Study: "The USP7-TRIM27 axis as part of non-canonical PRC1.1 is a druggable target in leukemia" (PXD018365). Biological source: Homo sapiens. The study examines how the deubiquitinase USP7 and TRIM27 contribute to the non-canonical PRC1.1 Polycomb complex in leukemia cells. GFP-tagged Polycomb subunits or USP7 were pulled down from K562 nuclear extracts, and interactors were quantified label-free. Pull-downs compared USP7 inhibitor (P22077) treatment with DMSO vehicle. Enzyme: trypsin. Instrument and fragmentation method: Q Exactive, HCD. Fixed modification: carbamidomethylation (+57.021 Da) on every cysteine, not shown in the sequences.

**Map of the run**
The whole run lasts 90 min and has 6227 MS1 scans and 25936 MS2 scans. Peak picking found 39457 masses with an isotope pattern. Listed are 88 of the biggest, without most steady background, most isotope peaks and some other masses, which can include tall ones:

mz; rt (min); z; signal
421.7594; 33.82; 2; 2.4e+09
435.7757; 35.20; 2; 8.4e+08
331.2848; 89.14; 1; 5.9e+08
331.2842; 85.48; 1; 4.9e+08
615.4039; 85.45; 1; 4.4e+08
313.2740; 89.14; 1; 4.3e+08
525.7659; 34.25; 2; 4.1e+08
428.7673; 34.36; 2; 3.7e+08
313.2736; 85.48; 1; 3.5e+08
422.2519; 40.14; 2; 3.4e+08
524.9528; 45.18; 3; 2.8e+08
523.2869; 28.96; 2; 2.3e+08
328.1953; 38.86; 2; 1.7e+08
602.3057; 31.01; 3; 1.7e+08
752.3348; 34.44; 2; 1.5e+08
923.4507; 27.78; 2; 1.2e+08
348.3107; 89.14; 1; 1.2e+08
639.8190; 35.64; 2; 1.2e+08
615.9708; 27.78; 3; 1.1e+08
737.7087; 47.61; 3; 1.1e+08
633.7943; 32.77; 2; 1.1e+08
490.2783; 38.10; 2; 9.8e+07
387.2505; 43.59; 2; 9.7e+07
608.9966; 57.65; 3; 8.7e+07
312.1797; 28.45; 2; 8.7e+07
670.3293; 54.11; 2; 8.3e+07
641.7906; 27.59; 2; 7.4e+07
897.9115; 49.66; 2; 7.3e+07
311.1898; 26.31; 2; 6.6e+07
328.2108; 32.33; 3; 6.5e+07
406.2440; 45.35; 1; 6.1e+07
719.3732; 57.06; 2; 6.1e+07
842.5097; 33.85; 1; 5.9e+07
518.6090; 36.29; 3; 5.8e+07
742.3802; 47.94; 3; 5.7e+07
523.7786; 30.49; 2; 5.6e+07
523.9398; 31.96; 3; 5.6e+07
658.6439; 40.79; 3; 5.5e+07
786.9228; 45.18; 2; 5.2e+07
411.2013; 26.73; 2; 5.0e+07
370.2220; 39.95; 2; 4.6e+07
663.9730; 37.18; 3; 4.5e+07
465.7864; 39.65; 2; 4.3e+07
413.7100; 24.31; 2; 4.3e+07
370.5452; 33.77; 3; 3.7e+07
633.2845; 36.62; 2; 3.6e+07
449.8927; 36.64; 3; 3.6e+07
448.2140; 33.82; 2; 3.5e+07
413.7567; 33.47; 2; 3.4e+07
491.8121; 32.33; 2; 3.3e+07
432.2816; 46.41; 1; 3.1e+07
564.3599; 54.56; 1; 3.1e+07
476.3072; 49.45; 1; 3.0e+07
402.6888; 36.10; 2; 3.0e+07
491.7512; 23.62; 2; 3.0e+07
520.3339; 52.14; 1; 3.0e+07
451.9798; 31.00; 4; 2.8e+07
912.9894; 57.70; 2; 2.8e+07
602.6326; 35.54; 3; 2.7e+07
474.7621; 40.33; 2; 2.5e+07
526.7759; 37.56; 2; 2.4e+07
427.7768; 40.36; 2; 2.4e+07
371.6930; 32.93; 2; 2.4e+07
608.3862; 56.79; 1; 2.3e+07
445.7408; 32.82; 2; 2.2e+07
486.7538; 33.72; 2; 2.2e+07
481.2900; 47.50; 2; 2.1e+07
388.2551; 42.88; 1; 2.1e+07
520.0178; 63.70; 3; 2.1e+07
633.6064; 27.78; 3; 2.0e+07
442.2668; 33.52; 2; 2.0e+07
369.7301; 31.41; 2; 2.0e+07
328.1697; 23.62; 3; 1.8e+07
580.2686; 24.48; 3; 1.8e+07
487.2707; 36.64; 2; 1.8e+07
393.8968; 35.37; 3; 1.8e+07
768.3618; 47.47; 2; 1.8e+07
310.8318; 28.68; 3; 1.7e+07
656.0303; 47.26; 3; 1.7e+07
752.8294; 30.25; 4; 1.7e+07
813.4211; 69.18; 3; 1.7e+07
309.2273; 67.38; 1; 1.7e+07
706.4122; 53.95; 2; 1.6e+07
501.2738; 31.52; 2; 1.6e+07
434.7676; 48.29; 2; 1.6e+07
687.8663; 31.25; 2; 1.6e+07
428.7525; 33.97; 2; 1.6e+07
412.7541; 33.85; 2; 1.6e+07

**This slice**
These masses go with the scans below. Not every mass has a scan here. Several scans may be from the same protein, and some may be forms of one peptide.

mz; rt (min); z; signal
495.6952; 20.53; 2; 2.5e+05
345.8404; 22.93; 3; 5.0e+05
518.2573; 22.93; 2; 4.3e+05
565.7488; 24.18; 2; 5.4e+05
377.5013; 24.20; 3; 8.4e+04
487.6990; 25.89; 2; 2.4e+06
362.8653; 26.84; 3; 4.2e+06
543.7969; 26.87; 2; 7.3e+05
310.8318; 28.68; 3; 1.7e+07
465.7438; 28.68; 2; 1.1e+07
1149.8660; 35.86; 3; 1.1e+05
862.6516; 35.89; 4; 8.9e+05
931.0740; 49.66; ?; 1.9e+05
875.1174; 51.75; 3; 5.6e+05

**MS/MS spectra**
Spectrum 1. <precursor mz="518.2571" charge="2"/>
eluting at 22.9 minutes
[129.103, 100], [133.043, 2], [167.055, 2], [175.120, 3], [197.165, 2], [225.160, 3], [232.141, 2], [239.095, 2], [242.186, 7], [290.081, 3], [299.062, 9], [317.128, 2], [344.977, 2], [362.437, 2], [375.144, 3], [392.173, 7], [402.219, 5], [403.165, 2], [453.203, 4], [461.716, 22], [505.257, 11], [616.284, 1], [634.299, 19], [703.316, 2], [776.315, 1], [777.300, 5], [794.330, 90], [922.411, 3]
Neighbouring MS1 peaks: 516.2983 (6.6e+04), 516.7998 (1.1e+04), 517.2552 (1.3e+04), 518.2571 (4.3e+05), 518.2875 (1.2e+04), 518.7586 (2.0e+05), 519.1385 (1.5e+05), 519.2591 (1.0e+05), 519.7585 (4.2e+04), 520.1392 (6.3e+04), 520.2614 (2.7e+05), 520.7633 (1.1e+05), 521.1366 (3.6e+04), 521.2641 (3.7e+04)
Assigned peaks: 175.120 = y1 +R, 232.141 = y2 +G, 392.173 = y3 +C, 505.257 = y4 +L, 634.299 = y5 +E, 794.330 = y6 +C, 461.716 = y7 2+ +K, 242.186 = b2 +LK, 402.219 = b3 +C, 375.144 = y3-NH3, 616.284 = y5-H2O, 776.315 = y6-H2O, 777.300 = y6-NH3, 453.203 = y7-NH3 2+, 225.160 = b2-NH3, 290.081 = internal-CE, 403.165 = internal-CEL, 133.043 = immonium C(cam)
Interpretation: LKCELCGR, 0.99
Protein: Polyhomeotic-like protein 2 (PHC2, Q8IXK0)

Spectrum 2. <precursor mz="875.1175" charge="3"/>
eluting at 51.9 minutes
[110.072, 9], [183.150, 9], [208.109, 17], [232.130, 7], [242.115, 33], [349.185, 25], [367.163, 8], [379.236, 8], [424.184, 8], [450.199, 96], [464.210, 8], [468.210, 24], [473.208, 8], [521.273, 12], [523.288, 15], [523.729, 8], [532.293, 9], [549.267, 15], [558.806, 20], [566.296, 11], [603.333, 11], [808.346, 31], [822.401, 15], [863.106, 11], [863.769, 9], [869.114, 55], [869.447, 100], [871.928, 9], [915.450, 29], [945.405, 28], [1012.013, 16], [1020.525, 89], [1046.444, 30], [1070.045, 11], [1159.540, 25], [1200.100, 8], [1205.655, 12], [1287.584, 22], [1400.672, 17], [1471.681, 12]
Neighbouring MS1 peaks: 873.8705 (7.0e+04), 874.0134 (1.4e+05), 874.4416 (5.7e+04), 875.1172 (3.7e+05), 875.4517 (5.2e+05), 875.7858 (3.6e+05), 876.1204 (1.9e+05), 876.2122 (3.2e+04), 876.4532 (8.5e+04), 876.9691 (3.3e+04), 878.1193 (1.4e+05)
Assigned peaks: 349.185 = y3 +SSR, 464.210 = y4 +D, 808.346 = y7 +SQE, 945.405 = y8 +H, 473.208 = y8 2+, 1046.444 = y9 +T, 523.729 = y9 2+, 1159.540 = y10 +L, 1287.584 = y11 +Q, 1400.672 = y12 +L, 822.401 = y15 2+ +TAA, 871.928 = y16 2+ +V, 915.450 = y17 2+ +S, 1020.525 = y19 2+ +PL, 1070.045 = y20 2+ +V, 1012.013 = y19-NH3 2+, 208.109 = b2-H2O, 367.163 = b4-NH3, 468.210 = b5-NH3, 566.296 = b6-H2O, 1205.655 = b13-H2O, 869.114 = precursor-H2O 3+, 869.447 = precursor-NH3 3+, 110.072 = immonium H
Interpretation: QPTGTVPLSVTAALQLTHSQEDSSR, 0.99
Protein: Polyhomeotic-like protein 2 (PHC2, Q8IXK0)

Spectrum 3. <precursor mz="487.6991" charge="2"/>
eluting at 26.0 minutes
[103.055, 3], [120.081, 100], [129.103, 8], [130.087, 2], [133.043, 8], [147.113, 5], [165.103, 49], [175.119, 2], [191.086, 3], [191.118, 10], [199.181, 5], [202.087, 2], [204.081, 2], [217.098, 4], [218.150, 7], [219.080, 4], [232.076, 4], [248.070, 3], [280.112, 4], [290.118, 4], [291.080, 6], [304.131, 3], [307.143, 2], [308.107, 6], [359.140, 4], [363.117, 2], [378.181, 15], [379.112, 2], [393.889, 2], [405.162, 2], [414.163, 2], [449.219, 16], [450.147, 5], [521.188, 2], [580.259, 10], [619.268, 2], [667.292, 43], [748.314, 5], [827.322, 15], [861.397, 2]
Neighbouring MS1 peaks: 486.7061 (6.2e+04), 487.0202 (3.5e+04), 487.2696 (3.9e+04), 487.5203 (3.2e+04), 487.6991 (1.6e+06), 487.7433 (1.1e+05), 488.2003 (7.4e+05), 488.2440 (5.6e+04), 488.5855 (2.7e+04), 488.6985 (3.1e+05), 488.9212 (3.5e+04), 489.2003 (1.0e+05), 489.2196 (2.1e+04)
Assigned peaks: 147.113 = y1 +K, 218.150 = y2 +A, 378.181 = y3 +C, 449.219 = y4 +A, 580.259 = y5 +M, 667.292 = y6 +S, 827.322 = y7 +C, 414.163 = y7 2+, 308.107 = b2 +FC, 129.103 = y1-H2O, 130.087 = y1-NH3, 405.162 = y7-H2O 2+, 280.112 = a2, 191.086 = internal-SM-CO, 204.081 = internal-AC-CO, 219.080 = internal-SM, 232.076 = internal-AC, 248.070 = internal-CS, 290.118 = internal-SMA, 363.117 = internal-MAC, 379.112 = internal-CSM, 450.147 = internal-CSMA, 120.081 = immonium F, 133.043 = immonium C(cam)
Interpretation: FCSMACAK, 0.99
Protein: Polyhomeotic-like protein 2 (PHC2, Q8IXK0)

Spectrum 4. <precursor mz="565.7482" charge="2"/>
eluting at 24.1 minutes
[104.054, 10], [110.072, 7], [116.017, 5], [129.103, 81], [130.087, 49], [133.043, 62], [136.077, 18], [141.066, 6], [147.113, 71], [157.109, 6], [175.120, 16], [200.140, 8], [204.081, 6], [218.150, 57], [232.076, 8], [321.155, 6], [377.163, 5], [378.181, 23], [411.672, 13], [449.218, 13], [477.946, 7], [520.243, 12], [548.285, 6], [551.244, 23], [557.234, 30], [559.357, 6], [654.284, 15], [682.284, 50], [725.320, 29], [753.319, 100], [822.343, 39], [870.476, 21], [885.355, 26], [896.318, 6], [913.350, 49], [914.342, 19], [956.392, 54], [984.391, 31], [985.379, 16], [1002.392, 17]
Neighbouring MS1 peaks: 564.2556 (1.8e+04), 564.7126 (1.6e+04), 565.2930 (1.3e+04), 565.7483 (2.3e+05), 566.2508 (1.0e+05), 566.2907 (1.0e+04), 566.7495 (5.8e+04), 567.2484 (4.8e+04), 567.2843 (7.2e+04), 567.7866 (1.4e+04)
Relative to scan 3, this peptide measures about 156.10 Da heavier. The peaks in common include scan 3's y1, y2, y3 and y4.
Assigned peaks: 147.113 = y1 +K, 218.150 = y2 +A, 378.181 = y3 +C, 449.218 = y4 +A, 551.244 = b4, 682.284 = b5 +M, 753.319 = b6 +A, 377.163 = b6 2+, 913.350 = b7 +C, 984.391 = b8 +A, 129.103 = y1-H2O, 130.087 = y1-NH3, 200.140 = y2-H2O, 896.318 = b7-NH3, 654.284 = a5, 725.320 = a6, 885.355 = a7, 956.392 = a8, 557.234 = precursor-NH3 2+, 204.081 = internal-AC-CO, 232.076 = internal-AC, 104.054 = immonium M, 133.043 = immonium C(cam)
Interpretation: RFCSMACAK, 0.99
Protein: Polyhomeotic-like protein 2 (PHC2, Q8IXK0)

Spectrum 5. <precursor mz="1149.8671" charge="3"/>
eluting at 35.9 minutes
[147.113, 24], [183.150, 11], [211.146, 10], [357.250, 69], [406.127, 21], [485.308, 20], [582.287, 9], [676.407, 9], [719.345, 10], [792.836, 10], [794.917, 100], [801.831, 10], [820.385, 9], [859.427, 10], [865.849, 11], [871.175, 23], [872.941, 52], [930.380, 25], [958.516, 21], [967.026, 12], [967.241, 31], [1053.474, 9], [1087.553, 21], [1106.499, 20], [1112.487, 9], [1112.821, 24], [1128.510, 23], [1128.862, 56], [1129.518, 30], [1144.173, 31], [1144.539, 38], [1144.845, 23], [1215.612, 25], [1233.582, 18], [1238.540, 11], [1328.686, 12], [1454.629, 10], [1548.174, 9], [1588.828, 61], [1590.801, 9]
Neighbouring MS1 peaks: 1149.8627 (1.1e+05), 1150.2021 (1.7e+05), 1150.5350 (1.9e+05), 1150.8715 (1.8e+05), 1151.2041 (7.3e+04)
Assigned peaks: 147.113 = y1 +K, 357.250 = y3 +PL, 485.308 = y5 +GA, 958.516 = y9, 1087.553 = y10 +E, 1215.612 = y11 +Q, 1328.686 = y12 +L, 1588.828 = y14 +PY, 794.917 = y14 2+, 859.427 = y15 2+ +E, 211.146 = b2 +LP, 582.287 = b5 +QQD, 719.345 = b6 +H, 820.385 = b7 +T, 1454.629 = b13, 865.849 = b15 2+ +M[+15.9949]E, 930.380 = b16 2+ +E, 1053.474 = y18-NH3 2+, 1106.499 = b10-NH3, 792.836 = b14-NH3 2+, 183.150 = a2, 1144.173 = precursor-NH3 3+, 406.127 = internal-EM[+15.9949]E
Interpretation: LPQQDHTTTTDSEM[+15.9949]EEPYLQESKEEGAPLK, 0.90
Protein: Polyhomeotic-like protein 2 (PHC2, Q8IXK0)

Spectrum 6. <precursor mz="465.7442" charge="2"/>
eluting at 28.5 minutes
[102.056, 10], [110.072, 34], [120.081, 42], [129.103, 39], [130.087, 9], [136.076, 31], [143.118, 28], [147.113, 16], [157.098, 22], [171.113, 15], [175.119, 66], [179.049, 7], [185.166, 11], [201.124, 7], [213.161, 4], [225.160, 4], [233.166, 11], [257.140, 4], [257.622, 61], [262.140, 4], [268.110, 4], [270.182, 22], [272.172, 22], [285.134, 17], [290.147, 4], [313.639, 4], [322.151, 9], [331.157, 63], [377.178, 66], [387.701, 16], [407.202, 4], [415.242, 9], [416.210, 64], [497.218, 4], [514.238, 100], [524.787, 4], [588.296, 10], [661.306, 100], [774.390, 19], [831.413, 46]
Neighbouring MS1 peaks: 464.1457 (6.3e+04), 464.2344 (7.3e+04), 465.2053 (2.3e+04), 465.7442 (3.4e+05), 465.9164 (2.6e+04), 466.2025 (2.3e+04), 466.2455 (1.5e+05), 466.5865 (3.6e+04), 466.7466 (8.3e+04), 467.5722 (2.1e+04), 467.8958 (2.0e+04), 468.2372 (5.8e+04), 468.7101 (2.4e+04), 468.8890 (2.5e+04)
Assigned peaks: 175.119 = y1 +R, 290.147 = y2 +D, 377.178 = y3 +S, 514.238 = y4 +H, 257.622 = y4 2+, 661.306 = y5 +F, 331.157 = y5 2+, 774.390 = y6 +L, 387.701 = y6 2+, 831.413 = y7 +G, 416.210 = y7 2+, 157.098 = b2 +VG, 270.182 = b3 +L, 322.151 = y5-H2O 2+, 407.202 = y7-H2O 2+, 129.103 = a2, 143.118 = internal-GL-CO, 171.113 = internal-GL, 257.140 = internal-FH-CO, 285.134 = internal-FH, 110.072 = immonium H, 120.081 = immonium F
Interpretation: VGLFHSDR, 0.99
Protein: Polyhomeotic-like protein 2 (PHC2, Q8IXK0)

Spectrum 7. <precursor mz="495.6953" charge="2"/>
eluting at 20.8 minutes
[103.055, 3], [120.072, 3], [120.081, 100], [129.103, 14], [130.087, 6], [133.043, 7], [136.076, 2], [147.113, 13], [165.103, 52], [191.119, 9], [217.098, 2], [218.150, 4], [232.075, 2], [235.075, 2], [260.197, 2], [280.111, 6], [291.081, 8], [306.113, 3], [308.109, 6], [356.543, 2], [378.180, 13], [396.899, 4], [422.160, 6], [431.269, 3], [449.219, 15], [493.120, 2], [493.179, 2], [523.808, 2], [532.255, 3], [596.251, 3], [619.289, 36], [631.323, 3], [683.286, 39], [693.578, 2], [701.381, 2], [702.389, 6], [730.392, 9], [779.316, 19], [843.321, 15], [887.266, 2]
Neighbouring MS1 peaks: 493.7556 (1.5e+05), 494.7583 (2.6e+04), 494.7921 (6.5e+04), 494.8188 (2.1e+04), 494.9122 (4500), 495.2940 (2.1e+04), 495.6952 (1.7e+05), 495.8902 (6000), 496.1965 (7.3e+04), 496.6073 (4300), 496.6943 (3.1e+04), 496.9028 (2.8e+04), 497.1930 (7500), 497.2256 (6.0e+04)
Relative to scan 3, the neutral mass is about 15.99 Da heavier. Shared peaks include scan 3's b2, y1, y2, y3 and y4. Shifted by that mass, divided by the ion's charge: scan 3's y5 to 596.251, y6 to 683.286, y7 to 843.321, y7 2+ to 422.160.
Assigned peaks: 147.113 = y1 +K, 218.150 = y2 +A, 378.180 = y3 +C, 449.219 = y4 +A, 596.251 = y5 +M[+15.9949], 683.286 = y6 +S, 843.321 = y7 +C, 422.160 = y7 2+, 308.109 = b2 +FC, 129.103 = y1-H2O, 130.087 = y1-NH3, 532.255 = y5-CH4SO, 619.289 = y6-CH4SO, 779.316 = y7-CH4SO, 280.111 = a2, 232.075 = internal-AC, 235.075 = internal-SM[+15.9949], 306.113 = internal-SM[+15.9949]A, 120.081 = immonium F, 133.043 = immonium C(cam)
Interpretation: FCSM[+15.9949]ACAK, 0.99
Protein: Polyhomeotic-like protein 2 (PHC2, Q8IXK0)

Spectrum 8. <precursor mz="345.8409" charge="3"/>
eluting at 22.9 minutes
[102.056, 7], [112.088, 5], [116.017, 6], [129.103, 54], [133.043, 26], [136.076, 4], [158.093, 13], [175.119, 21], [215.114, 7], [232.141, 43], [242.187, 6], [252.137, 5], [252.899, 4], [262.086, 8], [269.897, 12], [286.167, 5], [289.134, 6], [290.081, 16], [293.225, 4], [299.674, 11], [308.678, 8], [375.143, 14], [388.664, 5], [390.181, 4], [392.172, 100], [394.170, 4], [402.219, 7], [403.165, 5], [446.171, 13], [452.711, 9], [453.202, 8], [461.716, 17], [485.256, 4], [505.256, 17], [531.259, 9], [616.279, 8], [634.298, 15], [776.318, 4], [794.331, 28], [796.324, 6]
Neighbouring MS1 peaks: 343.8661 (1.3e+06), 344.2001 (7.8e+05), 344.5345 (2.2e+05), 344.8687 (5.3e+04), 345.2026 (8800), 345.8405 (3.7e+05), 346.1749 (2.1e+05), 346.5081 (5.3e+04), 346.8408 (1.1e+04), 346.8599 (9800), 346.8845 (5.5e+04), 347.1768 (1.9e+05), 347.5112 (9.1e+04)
Same neutral mass as scan 1, at another charge and at about the same time. Recurring here: that scan's b3, y1, y2, y3, y4, y5, y6 and y7 2+.
Assigned peaks: 175.119 = y1 +R, 232.141 = y2 +G, 392.172 = y3 +C, 505.256 = y4 +L, 634.298 = y5 +E, 794.331 = y6 +C, 461.716 = y7 2+ +K, 242.187 = b2 +LK, 402.219 = b3 +C, 531.259 = b4 +E, 158.093 = y1-NH3, 215.114 = y2-NH3, 375.143 = y3-NH3, 776.318 = y6-H2O, 388.664 = y6-H2O 2+, 452.711 = y7-H2O 2+, 453.202 = y7-NH3 2+, 262.086 = internal-CE-CO, 289.134 = internal-KC, 290.081 = internal-CE, 403.165 = internal-CEL, 102.056 = immonium E, 112.088 = immonium R-NH3, 133.043 = immonium C(cam)
Interpretation: LKCELCGR, 0.99
Protein: Polyhomeotic-like protein 2 (PHC2, Q8IXK0)

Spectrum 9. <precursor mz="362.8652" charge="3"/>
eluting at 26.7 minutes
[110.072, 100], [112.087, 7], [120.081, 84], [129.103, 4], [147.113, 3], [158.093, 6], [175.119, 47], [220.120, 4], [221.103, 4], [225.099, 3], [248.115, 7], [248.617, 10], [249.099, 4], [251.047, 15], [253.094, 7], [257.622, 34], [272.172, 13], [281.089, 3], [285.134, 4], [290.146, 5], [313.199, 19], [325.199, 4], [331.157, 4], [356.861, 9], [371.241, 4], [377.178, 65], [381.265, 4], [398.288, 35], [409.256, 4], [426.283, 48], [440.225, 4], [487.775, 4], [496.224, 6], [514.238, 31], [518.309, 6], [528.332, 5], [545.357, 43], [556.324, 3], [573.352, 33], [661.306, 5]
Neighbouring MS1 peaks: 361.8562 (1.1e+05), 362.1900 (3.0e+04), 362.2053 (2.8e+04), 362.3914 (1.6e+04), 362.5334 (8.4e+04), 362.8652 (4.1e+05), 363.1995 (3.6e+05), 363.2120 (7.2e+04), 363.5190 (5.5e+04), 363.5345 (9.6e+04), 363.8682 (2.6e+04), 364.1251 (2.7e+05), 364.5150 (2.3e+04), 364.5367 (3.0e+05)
Compared with scan 6, this peptide measures about 156.10 Da heavier. The peaks in common include that scan's y1, y2, y3, y4, y4 2+, y5 and y5 2+. Moved by the same mass: that scan's b2 to 313.199 (b3 here), b3 to 426.283 (b4 here).
Assigned peaks: 175.119 = y1 +R, 290.146 = y2 +D, 377.178 = y3 +S, 514.238 = y4 +H, 257.622 = y4 2+, 661.306 = y5 +F, 331.157 = y5 2+, 313.199 = b3 +RVG, 426.283 = b4 +L, 573.352 = b5 +F, 158.093 = y1-NH3, 496.224 = y4-H2O, 248.617 = y4-H2O 2+, 409.256 = b4-NH3, 556.324 = b5-NH3, 398.288 = a4, 545.357 = a5, 356.861 = precursor-H2O 3+, 225.099 = internal-HS, 285.134 = internal-FH, 110.072 = immonium H, 112.087 = immonium R-NH3, 120.081 = immonium F
Interpretation: RVGLFHSDR, 0.99
Protein: Polyhomeotic-like protein 2 (PHC2, Q8IXK0)

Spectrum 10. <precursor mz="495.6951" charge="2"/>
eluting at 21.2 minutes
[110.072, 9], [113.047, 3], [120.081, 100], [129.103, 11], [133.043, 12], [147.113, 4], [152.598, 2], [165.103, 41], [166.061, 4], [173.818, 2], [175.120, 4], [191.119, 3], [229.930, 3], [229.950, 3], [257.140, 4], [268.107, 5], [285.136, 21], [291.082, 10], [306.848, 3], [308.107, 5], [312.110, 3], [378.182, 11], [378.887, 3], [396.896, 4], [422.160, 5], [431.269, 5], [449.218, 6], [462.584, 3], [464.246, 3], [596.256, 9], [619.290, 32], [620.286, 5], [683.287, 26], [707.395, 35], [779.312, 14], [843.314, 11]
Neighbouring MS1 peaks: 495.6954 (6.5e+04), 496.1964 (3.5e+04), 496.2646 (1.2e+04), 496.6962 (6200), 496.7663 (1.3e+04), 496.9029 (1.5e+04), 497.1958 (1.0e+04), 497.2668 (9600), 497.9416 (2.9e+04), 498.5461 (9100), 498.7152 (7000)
The same precursor as scan 7 and at about the same time. Shared peaks include scan 7's b2, y1, y3, y4, y5, y6, y7 and y7 2+.
Assigned peaks: 147.113 = y1 +K, 378.182 = y3 +CA, 449.218 = y4 +A, 596.256 = y5 +M[+15.9949], 683.287 = y6 +S, 843.314 = y7 +C, 422.160 = y7 2+, 308.107 = b2 +FC, 129.103 = y1-H2O, 619.290 = y6-CH4SO, 779.312 = y7-CH4SO, 120.081 = immonium F, 133.043 = immonium C(cam)
Interpretation: FCSM[+15.9949]ACAK, 0.99
Protein: Polyhomeotic-like protein 2 (PHC2, Q8IXK0)

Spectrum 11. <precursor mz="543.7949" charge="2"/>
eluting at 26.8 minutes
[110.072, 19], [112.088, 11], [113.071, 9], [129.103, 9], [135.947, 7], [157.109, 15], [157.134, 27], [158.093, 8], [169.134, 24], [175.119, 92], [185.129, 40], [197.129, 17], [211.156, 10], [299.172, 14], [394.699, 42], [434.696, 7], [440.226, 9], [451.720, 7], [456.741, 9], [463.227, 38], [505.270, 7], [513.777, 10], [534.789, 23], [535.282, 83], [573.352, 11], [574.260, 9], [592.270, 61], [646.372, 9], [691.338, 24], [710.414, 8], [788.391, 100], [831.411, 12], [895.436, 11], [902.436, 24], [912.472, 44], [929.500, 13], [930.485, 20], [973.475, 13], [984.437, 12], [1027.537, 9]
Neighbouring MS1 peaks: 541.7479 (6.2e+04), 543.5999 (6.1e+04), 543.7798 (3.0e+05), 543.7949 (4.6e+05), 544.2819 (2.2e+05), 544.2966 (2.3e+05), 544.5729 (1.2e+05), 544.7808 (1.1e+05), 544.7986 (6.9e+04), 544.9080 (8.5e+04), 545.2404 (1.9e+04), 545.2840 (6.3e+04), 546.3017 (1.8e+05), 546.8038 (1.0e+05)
Relative to scan 6, the neutral mass is about 156.10 Da heavier. Shared peaks include that scan's y1 and y7. Shifted by that mass: that scan's y6 to 930.485 (y8 here).
Assigned peaks: 175.119 = y1 +R, 831.411 = y7, 930.485 = y8 +V, 573.352 = b5, 710.414 = b6 +H, 912.472 = b8 +SD, 456.741 = b8 2+, 157.109 = y1-H2O, 158.093 = y1-NH3, 895.436 = b8-NH3, 534.789 = precursor-H2O 2+, 535.282 = precursor-NH3 2+, 110.072 = immonium H, 112.088 = immonium R-NH3
Interpretation: RVGLFHSDR, 0.99
Protein: Polyhomeotic-like protein 2 (PHC2, Q8IXK0)

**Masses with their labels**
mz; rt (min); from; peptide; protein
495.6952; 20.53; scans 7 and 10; FCSM[+15.9949]ACAK; PHC2
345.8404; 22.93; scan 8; LKCELCGR; PHC2
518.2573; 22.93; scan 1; LKCELCGR; PHC2
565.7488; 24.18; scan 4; RFCSMACAK; PHC2
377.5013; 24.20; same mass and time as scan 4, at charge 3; RFCSMACAK; PHC2
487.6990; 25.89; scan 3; FCSMACAK; PHC2
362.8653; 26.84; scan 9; RVGLFHSDR; PHC2
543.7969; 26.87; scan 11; RVGLFHSDR; PHC2
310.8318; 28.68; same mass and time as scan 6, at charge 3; VGLFHSDR; PHC2
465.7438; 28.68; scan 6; VGLFHSDR; PHC2
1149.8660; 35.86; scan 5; LPQQDHTTTTDSEM[+15.9949]EEPYLQESKEEGAPLK; PHC2
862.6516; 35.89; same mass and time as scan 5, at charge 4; LPQQDHTTTTDSEM[+15.9949]EEPYLQESKEEGAPLK; PHC2
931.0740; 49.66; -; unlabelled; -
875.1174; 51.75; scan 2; QPTGTVPLSVTAALQLTHSQEDSSR; PHC2

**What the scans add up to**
- Scans 1, 2, 3, 4, 5, 6, 7, 8, 9, 10 and 11: 7 peptides of Polyhomeotic-like protein 2 (PHC2, Q8IXK0). These scans cover residues 610-647, 659-667, 676-684 and 715-739 of its 858 residues.